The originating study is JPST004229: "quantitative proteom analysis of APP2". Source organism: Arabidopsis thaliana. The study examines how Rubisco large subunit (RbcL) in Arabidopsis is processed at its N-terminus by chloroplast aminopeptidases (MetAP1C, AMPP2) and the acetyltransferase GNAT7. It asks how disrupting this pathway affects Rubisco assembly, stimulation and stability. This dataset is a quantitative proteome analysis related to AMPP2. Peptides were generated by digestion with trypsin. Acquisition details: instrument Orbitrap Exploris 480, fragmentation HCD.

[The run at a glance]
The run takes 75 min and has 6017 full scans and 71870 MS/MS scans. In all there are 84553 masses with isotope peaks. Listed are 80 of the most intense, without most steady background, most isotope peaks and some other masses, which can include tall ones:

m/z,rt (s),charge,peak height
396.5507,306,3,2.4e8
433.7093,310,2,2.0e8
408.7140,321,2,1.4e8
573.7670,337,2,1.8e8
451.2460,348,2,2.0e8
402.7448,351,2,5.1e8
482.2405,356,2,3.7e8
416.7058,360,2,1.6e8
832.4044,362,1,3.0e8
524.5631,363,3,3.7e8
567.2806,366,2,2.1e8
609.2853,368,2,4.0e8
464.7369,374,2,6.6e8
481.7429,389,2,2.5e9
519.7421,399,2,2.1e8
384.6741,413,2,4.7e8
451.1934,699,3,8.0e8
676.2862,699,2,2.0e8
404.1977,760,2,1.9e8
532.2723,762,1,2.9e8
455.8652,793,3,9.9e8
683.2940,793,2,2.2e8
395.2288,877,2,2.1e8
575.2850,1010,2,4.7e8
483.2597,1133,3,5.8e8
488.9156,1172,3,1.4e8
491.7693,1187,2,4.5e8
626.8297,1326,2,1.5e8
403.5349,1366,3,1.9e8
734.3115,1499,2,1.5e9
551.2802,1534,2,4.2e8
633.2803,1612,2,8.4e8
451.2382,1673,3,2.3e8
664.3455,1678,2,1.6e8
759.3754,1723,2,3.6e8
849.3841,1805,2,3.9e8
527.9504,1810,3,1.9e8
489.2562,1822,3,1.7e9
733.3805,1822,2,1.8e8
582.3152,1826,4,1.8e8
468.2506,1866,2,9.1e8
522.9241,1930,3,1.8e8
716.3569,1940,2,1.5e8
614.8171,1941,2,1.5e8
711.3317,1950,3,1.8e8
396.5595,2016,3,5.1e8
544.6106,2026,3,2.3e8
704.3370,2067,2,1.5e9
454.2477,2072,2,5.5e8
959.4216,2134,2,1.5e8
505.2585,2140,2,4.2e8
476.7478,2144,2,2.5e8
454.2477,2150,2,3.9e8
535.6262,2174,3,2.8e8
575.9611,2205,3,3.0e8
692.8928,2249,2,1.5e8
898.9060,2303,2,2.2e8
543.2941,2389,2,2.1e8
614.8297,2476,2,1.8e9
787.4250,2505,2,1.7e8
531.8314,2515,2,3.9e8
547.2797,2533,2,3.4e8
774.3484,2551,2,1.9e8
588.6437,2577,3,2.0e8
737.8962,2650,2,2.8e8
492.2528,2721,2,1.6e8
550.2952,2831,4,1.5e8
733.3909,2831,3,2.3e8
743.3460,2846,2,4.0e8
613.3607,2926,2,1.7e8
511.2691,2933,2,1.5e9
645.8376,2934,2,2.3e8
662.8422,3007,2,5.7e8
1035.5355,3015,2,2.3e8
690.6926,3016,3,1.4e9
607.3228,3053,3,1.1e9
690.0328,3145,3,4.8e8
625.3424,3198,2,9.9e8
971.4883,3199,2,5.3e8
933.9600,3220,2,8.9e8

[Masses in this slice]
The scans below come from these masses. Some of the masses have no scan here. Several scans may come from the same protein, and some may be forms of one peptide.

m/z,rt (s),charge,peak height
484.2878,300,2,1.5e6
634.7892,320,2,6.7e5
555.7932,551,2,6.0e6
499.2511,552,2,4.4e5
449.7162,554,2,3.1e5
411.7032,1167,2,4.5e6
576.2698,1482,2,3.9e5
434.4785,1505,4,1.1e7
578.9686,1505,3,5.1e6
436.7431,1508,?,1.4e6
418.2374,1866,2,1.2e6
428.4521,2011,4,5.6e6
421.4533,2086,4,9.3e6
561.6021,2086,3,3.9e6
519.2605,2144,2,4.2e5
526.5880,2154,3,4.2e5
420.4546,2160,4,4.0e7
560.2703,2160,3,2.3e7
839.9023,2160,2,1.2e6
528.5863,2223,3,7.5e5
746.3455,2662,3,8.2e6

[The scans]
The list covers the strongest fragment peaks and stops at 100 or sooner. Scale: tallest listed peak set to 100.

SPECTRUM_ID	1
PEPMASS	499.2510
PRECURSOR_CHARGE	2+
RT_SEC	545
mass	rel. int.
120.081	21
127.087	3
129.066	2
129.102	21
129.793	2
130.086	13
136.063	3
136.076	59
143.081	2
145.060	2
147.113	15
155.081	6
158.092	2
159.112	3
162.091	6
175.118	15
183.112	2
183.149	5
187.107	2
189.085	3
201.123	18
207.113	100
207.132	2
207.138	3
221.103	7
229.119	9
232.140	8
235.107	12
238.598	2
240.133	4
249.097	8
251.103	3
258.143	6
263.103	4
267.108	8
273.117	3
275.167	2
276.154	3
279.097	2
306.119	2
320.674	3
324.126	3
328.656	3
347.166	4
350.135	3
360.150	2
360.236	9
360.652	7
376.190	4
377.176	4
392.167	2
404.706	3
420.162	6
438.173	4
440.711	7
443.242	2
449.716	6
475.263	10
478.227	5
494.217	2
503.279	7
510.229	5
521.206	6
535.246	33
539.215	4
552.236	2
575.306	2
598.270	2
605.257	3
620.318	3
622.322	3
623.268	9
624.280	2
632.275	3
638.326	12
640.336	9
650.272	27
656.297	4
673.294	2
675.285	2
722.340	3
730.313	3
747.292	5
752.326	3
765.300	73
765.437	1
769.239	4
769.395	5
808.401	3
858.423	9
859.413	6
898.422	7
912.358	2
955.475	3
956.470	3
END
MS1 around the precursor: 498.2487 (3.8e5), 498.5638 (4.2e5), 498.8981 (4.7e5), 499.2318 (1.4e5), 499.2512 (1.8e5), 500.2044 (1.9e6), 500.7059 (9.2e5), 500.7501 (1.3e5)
Sequence: VEEHGAVEK
ID confidence: confident
Peak assignments:
129.102	y1-H2O
130.086	y1-NH3
147.113	y1
201.123	a2
229.119	b2
258.143	y2-H2O
276.154	y2
320.674	y6++
376.190	y7-H2O++
440.711	y8-H2O++
449.716	y8++
503.279	y5
552.236	b5
605.257	b6-H2O
622.322	y6-H2O
623.268	b6
640.336	y6
722.340	b7
769.395	y7
898.422	y8

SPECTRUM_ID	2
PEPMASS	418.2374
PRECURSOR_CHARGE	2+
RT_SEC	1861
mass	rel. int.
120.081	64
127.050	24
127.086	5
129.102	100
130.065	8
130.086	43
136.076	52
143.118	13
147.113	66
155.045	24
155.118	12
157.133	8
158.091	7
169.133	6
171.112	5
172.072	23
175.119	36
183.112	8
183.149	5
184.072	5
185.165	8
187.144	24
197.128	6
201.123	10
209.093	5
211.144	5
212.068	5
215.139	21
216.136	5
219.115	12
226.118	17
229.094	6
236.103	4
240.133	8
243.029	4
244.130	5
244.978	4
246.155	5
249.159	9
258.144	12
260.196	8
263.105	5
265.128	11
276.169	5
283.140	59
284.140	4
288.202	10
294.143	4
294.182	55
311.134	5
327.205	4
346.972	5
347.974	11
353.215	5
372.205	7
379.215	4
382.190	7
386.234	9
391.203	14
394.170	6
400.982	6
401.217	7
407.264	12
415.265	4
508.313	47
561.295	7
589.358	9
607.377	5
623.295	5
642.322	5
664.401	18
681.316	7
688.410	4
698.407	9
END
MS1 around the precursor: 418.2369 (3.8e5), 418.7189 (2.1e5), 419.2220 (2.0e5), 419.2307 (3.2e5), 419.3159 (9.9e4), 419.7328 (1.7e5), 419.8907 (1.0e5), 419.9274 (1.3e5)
Sequence: GNGVTLFK
ID confidence: confident
Peak assignments:
120.081	immonium F
129.102	y1-H2O
130.086	y1-NH3
147.113	y1
155.045	b2-NH3
172.072	b2
212.068	b3-NH3
229.094	b3
240.133	int. GVT-H2O
258.144	int. GVT
276.169	y2-H2O
294.182	y2
311.134	b4-NH3
407.264	y3
508.313	y4
607.377	y5
664.401	y6

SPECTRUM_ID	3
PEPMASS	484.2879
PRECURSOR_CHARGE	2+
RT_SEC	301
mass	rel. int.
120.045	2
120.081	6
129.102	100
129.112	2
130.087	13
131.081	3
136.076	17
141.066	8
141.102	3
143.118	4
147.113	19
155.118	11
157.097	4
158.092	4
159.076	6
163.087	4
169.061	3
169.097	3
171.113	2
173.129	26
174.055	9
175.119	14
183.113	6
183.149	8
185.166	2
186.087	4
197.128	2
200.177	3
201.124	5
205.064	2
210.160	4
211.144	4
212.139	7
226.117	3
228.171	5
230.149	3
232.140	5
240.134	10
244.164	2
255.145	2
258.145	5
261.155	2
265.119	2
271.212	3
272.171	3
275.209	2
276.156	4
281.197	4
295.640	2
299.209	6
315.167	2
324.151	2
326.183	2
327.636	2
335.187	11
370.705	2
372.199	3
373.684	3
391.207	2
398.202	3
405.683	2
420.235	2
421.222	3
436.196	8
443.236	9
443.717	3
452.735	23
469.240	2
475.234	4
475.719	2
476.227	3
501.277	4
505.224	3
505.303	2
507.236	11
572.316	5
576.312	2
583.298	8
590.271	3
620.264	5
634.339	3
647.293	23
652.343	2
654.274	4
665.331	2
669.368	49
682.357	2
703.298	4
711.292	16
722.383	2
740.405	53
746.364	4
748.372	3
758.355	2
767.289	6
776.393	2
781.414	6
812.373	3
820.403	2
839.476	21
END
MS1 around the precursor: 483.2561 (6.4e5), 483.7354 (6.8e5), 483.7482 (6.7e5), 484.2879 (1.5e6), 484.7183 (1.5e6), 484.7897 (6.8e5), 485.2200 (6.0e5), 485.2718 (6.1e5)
Sequence: KVAPATQPR
ID confidence: confident
Peak assignments:
129.112	immonium R
158.092	y1-NH3
175.119	y1
200.177	a2
210.160	b2-H2O
211.144	b2-NH3
228.171	b2
240.134	int. APA
255.145	y2-NH3
271.212	a3
272.171	y2
281.197	b3-H2O
299.209	b3
326.183	y6-H2O++
335.187	y6++
370.705	y7++
398.202	int. PATQ
420.235	y8++
501.277	y4
572.316	y5
652.343	y6-NH3
669.368	y6
740.405	y7
839.476	y8

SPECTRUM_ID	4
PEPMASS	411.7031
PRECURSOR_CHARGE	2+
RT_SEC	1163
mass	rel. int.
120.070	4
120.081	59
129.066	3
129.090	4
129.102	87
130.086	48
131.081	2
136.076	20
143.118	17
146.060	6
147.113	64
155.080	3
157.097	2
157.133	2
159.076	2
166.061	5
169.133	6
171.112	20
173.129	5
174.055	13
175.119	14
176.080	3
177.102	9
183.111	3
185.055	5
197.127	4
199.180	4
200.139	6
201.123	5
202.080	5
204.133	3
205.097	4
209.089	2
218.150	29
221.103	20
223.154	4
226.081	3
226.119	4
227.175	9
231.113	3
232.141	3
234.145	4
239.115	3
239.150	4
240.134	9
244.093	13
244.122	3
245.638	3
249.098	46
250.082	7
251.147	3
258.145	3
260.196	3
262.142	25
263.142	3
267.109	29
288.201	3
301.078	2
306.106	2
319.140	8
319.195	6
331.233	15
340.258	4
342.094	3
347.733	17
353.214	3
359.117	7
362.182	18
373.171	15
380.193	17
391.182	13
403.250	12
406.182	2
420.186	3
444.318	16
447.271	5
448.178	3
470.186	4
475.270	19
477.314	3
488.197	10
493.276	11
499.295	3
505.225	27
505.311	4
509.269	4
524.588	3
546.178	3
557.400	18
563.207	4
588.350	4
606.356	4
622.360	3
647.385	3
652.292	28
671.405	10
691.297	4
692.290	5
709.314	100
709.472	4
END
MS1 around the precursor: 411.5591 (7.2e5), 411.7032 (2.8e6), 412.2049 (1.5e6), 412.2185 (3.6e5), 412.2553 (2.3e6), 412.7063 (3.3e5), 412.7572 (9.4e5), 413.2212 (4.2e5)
Sequence: LGFNEDK
ID confidence: confident
Peak assignments:
120.081	immonium F
129.102	y1-H2O
130.086	y1-NH3
143.118	a2
147.113	y1
171.112	b2
262.142	y2
319.140	int. GFN
359.117	int. NED
373.171	y3-H2O
391.182	y3
488.197	y4-NH3
505.225	y4
652.292	y5
691.297	y6-H2O
692.290	y6-NH3
709.314	y6
Probably co-isolated: EHILLAK [z=2] - y2 218.150, b2 267.109, y3 331.233, b3 380.193, y4 444.318, b4 493.276, y5 557.400, b5 606.356

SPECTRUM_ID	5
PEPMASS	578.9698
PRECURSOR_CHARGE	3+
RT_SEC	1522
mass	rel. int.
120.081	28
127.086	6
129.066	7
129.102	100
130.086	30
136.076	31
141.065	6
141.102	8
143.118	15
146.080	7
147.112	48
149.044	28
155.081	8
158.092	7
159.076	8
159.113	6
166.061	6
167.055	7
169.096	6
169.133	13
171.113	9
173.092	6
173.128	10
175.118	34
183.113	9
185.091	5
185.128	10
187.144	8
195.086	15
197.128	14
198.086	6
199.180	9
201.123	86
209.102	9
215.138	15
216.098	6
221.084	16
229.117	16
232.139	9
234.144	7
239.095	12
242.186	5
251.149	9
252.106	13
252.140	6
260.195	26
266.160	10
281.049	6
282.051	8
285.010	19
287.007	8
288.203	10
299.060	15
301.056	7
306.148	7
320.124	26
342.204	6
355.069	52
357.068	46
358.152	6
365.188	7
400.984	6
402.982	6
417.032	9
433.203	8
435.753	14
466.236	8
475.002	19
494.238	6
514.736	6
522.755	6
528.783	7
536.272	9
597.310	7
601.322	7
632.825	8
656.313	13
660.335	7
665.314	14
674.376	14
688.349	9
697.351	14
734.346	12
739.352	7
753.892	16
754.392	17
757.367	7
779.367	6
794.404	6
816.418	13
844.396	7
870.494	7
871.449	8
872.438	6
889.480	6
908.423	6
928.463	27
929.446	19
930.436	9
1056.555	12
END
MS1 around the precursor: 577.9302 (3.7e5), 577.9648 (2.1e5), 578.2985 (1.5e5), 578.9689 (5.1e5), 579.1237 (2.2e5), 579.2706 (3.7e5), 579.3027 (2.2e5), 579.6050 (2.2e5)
Sequence: DILEAHKGPFTGQGHK
ID confidence: confident
Peak assignments:
120.081	immonium F
129.102	y1-H2O
130.086	y1-NH3
147.112	y1
201.123	a2
229.117	b2
266.160	y2-H2O
342.204	b3
528.783	y10++
597.310	y11++
632.825	y12++
688.349	y13-H2O++
697.351	y13++
753.892	y14++
754.392	y14++ 13C
757.367	y7-NH3
871.449	y8
928.463	y9
1056.555	y10

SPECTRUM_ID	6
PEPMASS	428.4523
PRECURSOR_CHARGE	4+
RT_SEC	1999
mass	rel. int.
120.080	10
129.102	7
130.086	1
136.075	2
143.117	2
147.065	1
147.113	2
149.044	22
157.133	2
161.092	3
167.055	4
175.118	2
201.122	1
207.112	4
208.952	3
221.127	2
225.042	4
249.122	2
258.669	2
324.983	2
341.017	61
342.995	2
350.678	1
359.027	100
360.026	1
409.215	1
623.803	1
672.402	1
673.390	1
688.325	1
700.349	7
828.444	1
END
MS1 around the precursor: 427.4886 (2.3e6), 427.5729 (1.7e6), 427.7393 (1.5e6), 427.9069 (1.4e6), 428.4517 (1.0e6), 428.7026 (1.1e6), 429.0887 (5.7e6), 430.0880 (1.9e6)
Sequence: TSFEEW(+31.99)AKPGHFSR
ID confidence: tentative
Peak assignments:
120.080	immonium F
161.092	a2
175.118	y1
350.678	y6++
409.215	y3
623.803	y10++
688.325	y11++
700.349	y6
828.444	y7

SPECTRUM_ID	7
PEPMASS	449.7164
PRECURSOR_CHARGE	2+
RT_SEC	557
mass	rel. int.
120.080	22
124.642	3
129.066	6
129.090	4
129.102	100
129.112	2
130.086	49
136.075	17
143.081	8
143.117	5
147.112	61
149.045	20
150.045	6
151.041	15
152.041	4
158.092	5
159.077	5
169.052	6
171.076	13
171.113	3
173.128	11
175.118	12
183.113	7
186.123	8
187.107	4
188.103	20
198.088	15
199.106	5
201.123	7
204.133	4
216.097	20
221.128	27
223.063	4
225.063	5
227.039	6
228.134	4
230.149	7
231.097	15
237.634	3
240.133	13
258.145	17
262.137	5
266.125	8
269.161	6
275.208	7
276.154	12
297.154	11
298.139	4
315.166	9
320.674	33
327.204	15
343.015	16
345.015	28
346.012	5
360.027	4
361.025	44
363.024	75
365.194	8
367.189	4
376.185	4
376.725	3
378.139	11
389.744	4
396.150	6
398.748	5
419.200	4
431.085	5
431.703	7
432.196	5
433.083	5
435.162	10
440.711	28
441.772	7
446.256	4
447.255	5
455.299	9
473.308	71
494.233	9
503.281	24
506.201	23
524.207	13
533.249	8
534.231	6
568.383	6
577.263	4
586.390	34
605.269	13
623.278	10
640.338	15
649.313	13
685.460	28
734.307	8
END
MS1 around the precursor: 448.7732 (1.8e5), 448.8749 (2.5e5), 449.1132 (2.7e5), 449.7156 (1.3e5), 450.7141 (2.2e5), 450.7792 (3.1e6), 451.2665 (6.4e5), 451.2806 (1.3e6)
Against scan 1, the neutral mass is about 99.07 Da lighter. Recurring here: scan 1's y1, y2, y5, y6 and y6++. Moved by the same mass: scan 1's b6 to 524.207 (b5 here), b7 to 623.278 (b6 here).
Sequence: EEHGAVEK
ID confidence: confident
Peak assignments:
129.102	y1-H2O
130.086	y1-NH3
147.112	y1
228.134	int. GAV
231.097	a2
258.145	y2-H2O
266.125	int. HGA
276.154	y2
320.674	y6++
365.194	int. HGAV
376.185	y7-H2O++
378.139	b3-H2O
396.150	b3
435.162	b4-H2O
440.711	parent-H2O++
446.256	y4
503.281	y5
506.201	b5-H2O
524.207	b5
605.269	b6-H2O
623.278	b6
640.338	y6
734.307	b7-H2O

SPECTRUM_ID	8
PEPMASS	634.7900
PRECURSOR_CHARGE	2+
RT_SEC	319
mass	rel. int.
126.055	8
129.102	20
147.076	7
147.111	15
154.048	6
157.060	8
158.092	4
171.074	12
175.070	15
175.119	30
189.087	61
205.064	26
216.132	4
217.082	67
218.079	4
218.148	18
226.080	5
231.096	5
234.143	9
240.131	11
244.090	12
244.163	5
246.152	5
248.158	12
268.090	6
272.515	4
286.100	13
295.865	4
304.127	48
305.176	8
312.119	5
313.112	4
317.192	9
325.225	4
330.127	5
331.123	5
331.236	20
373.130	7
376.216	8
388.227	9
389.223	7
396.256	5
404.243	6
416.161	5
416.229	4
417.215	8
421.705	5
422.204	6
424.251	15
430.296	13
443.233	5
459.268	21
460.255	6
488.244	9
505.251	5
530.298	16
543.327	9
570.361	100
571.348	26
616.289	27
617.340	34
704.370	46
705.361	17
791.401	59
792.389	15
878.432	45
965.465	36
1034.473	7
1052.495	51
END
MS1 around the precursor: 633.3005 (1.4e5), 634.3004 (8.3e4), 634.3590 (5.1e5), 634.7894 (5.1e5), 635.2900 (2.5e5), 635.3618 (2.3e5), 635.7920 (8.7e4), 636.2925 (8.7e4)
Sequence: SESSSSSSAAAAAR
ID confidence: confident
Peak assignments:
147.076	int. SS-CO
157.060	int. SS-H2O
158.092	y1-NH3
175.070	int. SS
175.119	y1
189.087	a2
217.082	b2
246.152	y2
286.100	b3-H2O
317.192	y3
388.227	y4
459.268	y5
530.298	y6
617.340	y7
704.370	y8
791.401	y9
878.432	y10
965.465	y11
1052.495	y12

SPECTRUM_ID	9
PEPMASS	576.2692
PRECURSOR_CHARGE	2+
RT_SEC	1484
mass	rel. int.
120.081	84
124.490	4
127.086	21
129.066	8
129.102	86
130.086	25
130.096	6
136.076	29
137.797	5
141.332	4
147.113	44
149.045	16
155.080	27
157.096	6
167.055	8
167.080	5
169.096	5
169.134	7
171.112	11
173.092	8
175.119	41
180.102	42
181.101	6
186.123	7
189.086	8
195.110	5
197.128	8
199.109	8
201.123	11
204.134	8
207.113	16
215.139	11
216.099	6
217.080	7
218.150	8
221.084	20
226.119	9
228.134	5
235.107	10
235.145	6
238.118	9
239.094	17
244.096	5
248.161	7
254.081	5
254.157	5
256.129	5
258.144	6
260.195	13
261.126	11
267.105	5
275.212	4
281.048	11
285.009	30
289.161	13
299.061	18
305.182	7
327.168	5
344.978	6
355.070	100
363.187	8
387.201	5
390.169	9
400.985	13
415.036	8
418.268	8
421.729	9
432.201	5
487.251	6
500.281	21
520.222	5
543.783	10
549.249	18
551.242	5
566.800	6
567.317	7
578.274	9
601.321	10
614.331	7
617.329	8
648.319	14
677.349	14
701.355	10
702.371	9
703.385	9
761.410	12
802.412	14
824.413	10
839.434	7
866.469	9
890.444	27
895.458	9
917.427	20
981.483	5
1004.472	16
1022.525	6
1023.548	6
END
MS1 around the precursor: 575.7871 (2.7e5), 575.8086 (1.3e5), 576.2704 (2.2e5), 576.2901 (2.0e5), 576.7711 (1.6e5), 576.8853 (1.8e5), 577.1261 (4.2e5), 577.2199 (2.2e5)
Sequence: FSDTSNPIDR
ID confidence: confident
Peak assignments:
120.081	immonium F
175.119	y1
207.113	a2
235.107	b2
500.281	y4
614.331	y5
701.355	y6
802.412	y7
917.427	y8
1004.472	y9
Probably co-isolated: LM(+15.99)ELVGESEK [z=2] - y1 147.113, b2 261.126, y3 363.187, b3 390.169, y5 549.249, y6 648.319, y8 890.444

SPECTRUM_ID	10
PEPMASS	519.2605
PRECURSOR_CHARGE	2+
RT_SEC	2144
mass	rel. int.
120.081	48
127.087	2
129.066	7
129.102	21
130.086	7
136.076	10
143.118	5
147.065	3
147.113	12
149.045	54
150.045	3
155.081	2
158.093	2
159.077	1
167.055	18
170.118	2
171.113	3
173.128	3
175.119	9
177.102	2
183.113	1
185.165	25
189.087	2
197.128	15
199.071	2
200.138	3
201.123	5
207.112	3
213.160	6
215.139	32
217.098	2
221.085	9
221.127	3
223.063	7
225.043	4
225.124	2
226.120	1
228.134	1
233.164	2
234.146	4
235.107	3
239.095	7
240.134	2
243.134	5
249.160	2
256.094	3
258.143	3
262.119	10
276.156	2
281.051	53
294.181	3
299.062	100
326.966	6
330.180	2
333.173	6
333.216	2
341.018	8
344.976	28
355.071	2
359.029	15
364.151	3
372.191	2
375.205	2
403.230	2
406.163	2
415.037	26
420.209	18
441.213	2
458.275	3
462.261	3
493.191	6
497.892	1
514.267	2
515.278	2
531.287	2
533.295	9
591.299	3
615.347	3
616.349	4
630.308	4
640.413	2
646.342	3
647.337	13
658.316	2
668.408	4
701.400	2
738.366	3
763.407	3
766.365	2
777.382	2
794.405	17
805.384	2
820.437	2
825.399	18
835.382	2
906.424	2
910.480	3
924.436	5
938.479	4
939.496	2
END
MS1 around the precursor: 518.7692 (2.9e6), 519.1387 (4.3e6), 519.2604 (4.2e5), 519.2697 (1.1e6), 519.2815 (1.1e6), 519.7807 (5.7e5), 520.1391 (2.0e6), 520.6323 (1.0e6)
Sequence: IGTDIEDFK
ID confidence: fairly confident
Peak assignments:
120.081	immonium F
129.102	y1-H2O
130.086	y1-NH3
143.118	a2
147.113	y1
171.113	b2
294.181	y2
766.365	y6
906.424	y8-H2O
924.436	y8
Probably co-isolated: VLSFEEVSK [z=2] - b2 213.160, y2 234.146, y3 333.216, y5 591.299, y6 738.366, y7 825.399, y8 938.479

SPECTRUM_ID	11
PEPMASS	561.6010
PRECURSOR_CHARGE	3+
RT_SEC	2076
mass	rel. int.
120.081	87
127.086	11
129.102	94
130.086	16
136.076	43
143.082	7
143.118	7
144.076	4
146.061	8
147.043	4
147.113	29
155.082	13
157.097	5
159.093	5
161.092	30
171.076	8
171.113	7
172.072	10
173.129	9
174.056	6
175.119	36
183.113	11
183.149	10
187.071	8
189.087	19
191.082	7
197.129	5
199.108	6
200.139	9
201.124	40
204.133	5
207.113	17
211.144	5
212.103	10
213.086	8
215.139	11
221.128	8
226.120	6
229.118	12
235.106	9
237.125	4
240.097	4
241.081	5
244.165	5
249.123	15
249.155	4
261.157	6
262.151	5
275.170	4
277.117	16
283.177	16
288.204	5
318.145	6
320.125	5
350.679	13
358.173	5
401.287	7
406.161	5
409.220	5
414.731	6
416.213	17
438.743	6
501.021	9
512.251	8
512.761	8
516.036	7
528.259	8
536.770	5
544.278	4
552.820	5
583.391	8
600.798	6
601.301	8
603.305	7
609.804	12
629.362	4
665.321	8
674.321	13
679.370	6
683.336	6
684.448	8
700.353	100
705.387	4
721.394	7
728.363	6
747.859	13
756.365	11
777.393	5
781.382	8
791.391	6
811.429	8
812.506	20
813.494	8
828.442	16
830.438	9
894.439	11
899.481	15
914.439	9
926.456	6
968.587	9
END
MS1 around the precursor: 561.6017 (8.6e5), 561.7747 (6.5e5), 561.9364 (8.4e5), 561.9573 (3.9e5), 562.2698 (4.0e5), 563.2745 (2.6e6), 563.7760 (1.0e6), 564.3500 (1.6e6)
Sequence: TSFEEW(+3.99)AKPGHFSR
ID confidence: fairly confident
Peak assignments:
120.081	immonium F
159.093	immonium W
161.092	a2
171.076	b2-H2O
175.119	y1
189.087	b2
262.151	y2
283.177	int. KPG
318.145	b3-H2O
350.679	y6++
406.161	int. FEE
409.220	y3
414.731	y7++
528.259	y4-H2O
536.770	y9-NH3++
600.798	y10-H2O++
601.301	y10-NH3++
603.305	y5
609.804	y10++
665.321	y11-H2O++
674.321	y11++
683.336	y6-NH3
700.353	y6
747.859	y12++
811.429	y7-NH3
828.442	y7
899.481	y8

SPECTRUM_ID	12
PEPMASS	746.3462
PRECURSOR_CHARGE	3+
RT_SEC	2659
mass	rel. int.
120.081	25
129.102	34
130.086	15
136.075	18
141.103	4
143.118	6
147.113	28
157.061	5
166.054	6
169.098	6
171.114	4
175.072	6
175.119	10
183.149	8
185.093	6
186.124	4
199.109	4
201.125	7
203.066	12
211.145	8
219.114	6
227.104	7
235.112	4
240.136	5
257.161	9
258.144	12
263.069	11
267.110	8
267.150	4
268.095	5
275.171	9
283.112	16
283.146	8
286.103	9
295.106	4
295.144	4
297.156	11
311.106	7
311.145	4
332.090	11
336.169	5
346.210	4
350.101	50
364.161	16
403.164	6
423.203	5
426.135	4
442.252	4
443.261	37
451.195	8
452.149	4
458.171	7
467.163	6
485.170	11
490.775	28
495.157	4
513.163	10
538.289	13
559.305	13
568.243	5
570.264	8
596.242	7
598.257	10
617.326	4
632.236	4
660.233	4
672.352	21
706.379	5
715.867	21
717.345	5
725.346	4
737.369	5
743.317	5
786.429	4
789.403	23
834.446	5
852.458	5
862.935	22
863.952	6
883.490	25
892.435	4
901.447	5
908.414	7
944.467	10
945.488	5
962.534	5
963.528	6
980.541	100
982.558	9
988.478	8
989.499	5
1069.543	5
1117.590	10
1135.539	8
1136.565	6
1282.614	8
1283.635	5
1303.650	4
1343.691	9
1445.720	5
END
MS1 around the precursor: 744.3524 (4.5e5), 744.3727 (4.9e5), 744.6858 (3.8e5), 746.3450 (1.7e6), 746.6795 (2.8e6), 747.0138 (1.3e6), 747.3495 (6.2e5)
Sequence: SDM(+15.99)YFFSPEHPPLTEPAQK
ID confidence: confident
Peak assignments:
120.081	immonium F
129.102	y1-H2O
130.086	y1-NH3
136.075	immonium Y
141.103	int. PA-CO
147.113	y1
169.098	int. PA
175.072	a2
183.149	int. PL-CO
185.093	int. SP
199.109	int. PE-CO
203.066	b2
211.145	int. PL
227.104	int. PE
257.161	y2-H2O
258.144	y2-NH3
263.069	int. DM(+15.99)
267.110	int. EH
267.150	int. FF-CO
275.171	y2
283.112	int. M(+15.99)Y-CO
286.103	b3-CH4SO
295.144	int. FF
297.156	int. PAQ
311.106	int. M(+15.99)Y
332.090	b3-H2O
346.210	y3
350.101	b3
364.161	int. PEH
426.135	int. DM(+15.99)Y
442.252	y8++
443.261	y4
451.195	int. SPEH
458.171	int. M(+15.99)YF
485.170	a4
490.775	y9++
495.157	b4-H2O
513.163	b4
538.289	int. PPLTE
559.305	y10++
632.236	a5
660.233	b5
672.352	y12++
715.867	y13++
786.429	y7
789.403	y14++
862.935	y15++
883.490	y8
944.467	y16++
962.534	y9-H2O
980.541	y9
1117.590	y10
1343.691	y12

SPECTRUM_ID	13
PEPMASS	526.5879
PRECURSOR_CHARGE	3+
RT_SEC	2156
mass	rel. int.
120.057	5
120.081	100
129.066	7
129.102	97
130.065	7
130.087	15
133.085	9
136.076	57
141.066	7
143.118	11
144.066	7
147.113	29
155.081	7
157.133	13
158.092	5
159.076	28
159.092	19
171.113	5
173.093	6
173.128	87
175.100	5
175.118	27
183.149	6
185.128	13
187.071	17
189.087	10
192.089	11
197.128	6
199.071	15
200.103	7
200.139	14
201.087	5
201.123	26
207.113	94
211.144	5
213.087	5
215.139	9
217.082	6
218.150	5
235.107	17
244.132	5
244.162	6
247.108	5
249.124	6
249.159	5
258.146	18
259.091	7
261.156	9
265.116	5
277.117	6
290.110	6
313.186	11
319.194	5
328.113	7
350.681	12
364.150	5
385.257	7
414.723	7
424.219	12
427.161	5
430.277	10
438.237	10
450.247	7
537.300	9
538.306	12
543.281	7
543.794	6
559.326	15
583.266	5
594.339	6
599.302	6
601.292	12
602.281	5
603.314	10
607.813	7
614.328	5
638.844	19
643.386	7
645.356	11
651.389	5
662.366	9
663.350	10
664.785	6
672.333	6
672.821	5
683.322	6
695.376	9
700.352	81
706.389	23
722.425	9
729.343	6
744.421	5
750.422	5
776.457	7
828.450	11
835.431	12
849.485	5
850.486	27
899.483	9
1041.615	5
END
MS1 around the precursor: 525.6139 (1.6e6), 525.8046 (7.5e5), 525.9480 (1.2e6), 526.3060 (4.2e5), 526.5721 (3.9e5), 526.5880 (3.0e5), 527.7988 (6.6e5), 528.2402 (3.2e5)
Compared with scan 11, the neutral mass is about 105.04 Da lighter. The peaks in common include that scan's y1, y6, y6++, y7, y7++ and y8.
Sequence: SFEEWAKPGHFSR
ID confidence: confident
Peak assignments:
120.081	immonium F
158.092	y1-NH3
159.092	immonium W
175.118	y1
207.113	a2
235.107	b2
350.681	y6++
364.150	b3
414.723	y7++
450.247	y8++
543.281	y9++
599.302	y10-NH3++
607.813	y10++
672.333	y11++
683.322	y6-NH3
700.352	y6
828.450	y7
899.483	y8

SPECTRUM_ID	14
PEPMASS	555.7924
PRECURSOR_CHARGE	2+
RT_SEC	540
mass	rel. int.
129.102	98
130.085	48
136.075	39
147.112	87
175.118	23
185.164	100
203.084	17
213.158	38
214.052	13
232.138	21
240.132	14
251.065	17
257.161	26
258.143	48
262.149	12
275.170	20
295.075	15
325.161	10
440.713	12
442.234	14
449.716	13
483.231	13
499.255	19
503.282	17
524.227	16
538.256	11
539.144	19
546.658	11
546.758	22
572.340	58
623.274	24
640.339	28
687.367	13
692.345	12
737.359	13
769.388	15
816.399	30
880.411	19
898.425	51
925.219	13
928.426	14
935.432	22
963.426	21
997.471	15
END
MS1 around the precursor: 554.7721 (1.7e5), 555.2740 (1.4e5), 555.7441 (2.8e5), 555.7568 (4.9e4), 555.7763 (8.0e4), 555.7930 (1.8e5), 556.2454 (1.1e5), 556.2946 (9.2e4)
Against scan 1, the neutral mass is about 113.08 Da heavier. The two peak together, so the shorter may have broken off the longer in the ion source. The peaks in common include that scan's y1, y5, y6, y7, y8 and y8++.
Sequence: LVEEHGAVEK
ID confidence: confident
Peak assignments:
129.102	y1-H2O
130.085	y1-NH3
147.112	y1
185.164	a2
213.158	b2
258.143	y2-H2O
440.713	y8-H2O++
449.716	y8++
499.255	y9++
503.282	y5
640.339	y6
769.388	y7
880.411	y8-H2O
898.425	y8

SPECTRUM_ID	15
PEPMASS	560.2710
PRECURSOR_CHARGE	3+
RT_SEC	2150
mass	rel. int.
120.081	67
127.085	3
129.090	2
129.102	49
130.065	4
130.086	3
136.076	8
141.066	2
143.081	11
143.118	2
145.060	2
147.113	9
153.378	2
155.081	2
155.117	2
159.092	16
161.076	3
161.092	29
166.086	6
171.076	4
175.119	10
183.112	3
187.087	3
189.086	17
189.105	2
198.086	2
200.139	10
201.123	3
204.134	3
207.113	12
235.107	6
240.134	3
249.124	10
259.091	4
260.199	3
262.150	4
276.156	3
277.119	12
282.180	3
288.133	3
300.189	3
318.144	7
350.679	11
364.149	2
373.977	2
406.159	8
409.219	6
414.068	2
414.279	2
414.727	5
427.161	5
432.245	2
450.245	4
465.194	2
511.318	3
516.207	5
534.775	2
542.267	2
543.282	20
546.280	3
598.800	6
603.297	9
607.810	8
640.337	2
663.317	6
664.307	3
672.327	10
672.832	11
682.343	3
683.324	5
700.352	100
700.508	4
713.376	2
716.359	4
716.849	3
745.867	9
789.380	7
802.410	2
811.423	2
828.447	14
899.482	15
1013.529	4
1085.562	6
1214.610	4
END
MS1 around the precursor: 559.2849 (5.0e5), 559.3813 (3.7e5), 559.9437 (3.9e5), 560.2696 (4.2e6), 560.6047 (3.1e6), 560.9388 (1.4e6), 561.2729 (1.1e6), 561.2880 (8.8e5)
Compared with scan 11, the neutral mass is about 3.99 Da lighter. Shared peaks include scan 11's y2, y3, y5, y6, y6++, y7, y7++ and y8. Moved by the same mass, divided by the ion's charge: that scan's y10++ to 607.810, y11++ to 672.327, y12++ to 745.867.
Sequence: TSFEEWAKPGHFSR
ID confidence: confident
Peak assignments:
120.081	immonium F
127.085	int. PG-CO
155.081	int. PG
159.092	immonium W
161.092	a2
171.076	b2-H2O
175.119	y1
189.086	b2
200.139	int. AK
207.113	int. SF-CO
235.107	int. SF
249.124	int. FE-CO
259.091	int. EE
262.150	y2
277.119	int. FE
318.144	b3-H2O
350.679	y6++
364.149	int. SFE
406.159	int. FEE
409.219	y3
414.727	y7++
450.245	y8++
465.194	b4
516.207	int. EEWA
534.775	y9-NH3++
543.282	y9++
546.280	y4
598.800	y10-H2O++
603.297	y5
607.810	y10++
663.317	y11-H2O++
672.327	y11++
672.832	y11++ 13C
682.343	y6-H2O
683.324	y6-NH3
700.352	y6
745.867	y12++
789.380	y13++
811.423	y7-NH3
828.447	y7
899.482	y8
1085.562	y9
1214.610	y10

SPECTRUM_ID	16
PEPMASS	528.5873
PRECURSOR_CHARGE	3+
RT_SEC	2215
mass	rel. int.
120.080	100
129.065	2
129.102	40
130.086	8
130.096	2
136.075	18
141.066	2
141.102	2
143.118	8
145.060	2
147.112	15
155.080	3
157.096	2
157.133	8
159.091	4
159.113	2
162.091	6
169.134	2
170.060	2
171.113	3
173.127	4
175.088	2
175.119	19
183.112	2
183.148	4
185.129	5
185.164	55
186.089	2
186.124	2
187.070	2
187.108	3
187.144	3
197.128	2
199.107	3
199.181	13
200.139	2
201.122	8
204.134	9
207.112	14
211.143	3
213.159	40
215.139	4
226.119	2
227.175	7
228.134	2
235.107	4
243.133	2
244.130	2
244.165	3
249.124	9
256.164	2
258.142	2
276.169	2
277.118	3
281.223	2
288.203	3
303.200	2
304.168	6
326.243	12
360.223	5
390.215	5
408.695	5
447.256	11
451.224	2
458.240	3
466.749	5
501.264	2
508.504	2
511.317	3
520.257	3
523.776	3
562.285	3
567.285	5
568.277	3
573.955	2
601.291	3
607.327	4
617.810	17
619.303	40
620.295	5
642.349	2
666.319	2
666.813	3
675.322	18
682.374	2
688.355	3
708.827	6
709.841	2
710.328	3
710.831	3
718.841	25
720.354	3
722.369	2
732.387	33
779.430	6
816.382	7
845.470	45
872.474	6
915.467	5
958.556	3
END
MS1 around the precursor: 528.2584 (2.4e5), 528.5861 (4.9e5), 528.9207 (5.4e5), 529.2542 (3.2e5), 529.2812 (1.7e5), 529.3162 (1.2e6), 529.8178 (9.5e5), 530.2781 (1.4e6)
Sequence: FSDTSNPIDRFER
ID confidence: confident
Peak assignments:
120.080	immonium F
175.119	y1
207.112	a2
226.119	y3++
235.107	b2
304.168	y4++
451.224	y3
458.240	y7-NH3++
466.749	y7++
523.776	y8++
567.285	y9++
607.327	y4
617.810	y10++
666.319	y11-H2O++
666.813	y11-NH3++
675.322	y11++
709.841	y12-H2O++
710.328	y12-NH3++
710.831	y12-NH3++ 13C
718.841	y12++
915.467	y7-NH3

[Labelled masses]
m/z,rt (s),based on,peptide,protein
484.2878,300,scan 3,KVAPATQPR,psaA
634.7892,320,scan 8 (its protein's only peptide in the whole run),SESSSSSSAAAAAR,HCF107 (rests on one peptide)
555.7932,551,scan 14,LVEEHGAVEK,Clustered mitochondria protein homolog (A0A7G2EQQ3)
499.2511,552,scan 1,VEEHGAVEK,Clustered mitochondria protein homolog (A0A7G2EQQ3)
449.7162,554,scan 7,EEHGAVEK,Clustered mitochondria protein homolog (A0A7G2EQQ3)
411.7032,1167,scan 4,LGFNEDK,CLPT1
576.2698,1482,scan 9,FSDTSNPIDR,NAT6
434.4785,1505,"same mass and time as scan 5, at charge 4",DILEAHKGPFTGQGHK,psaA
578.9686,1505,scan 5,DILEAHKGPFTGQGHK,psaA
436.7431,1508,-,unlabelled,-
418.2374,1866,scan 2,GNGVTLFK,CLPT1
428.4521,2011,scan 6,TSFEEW(+31.99)AKPGHFSR (only a guess),"psaA, if the peptide is right"
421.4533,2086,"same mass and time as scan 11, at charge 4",TSFEEW(+3.99)AKPGHFSR,psaA
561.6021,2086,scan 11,TSFEEW(+3.99)AKPGHFSR,psaA
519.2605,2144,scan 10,IGTDIEDFK,FPS1 (or a close relative)
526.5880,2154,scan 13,SFEEWAKPGHFSR,psaA
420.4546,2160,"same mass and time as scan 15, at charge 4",TSFEEWAKPGHFSR,psaA
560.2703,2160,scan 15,TSFEEWAKPGHFSR,psaA
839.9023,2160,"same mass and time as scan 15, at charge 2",TSFEEWAKPGHFSR,psaA
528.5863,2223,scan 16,FSDTSNPIDRFER,NAT6
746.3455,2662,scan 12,SDM(+15.99)YFFSPEHPPLTEPAQK,CLPT1

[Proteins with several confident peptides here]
- Scans 1, 7 and 14: 3 peptides of Clustered mitochondria protein homolog (AT9943_LOCUS13402, A0A7G2EQQ3). These scans cover residues 1476-1485 of its 1634 residues.
- Scans 2, 4 and 12: 3 peptides of ATP-dependent Clp protease ATP-binding subunit CLPT1, chloroplastic (CLPT1, Q93WL3). These scans cover residues 132-139, 151-169 and 211-217 of its 238 residues.
- Scans 3, 5, 11, 13 and 15: 4 peptides of Photosystem I P700 chlorophyll a apoprotein A1 (psaA, P56766). These scans cover residues 21-34, 321-336 and 707-715 of its 750 residues. Scan 6 may belong here too.
- Scans 9 and 16: 2 peptides of Nucleobase-ascorbate transporter 6 (NAT6, Q27GI3). These scans cover residues 120-132 of its 532 residues.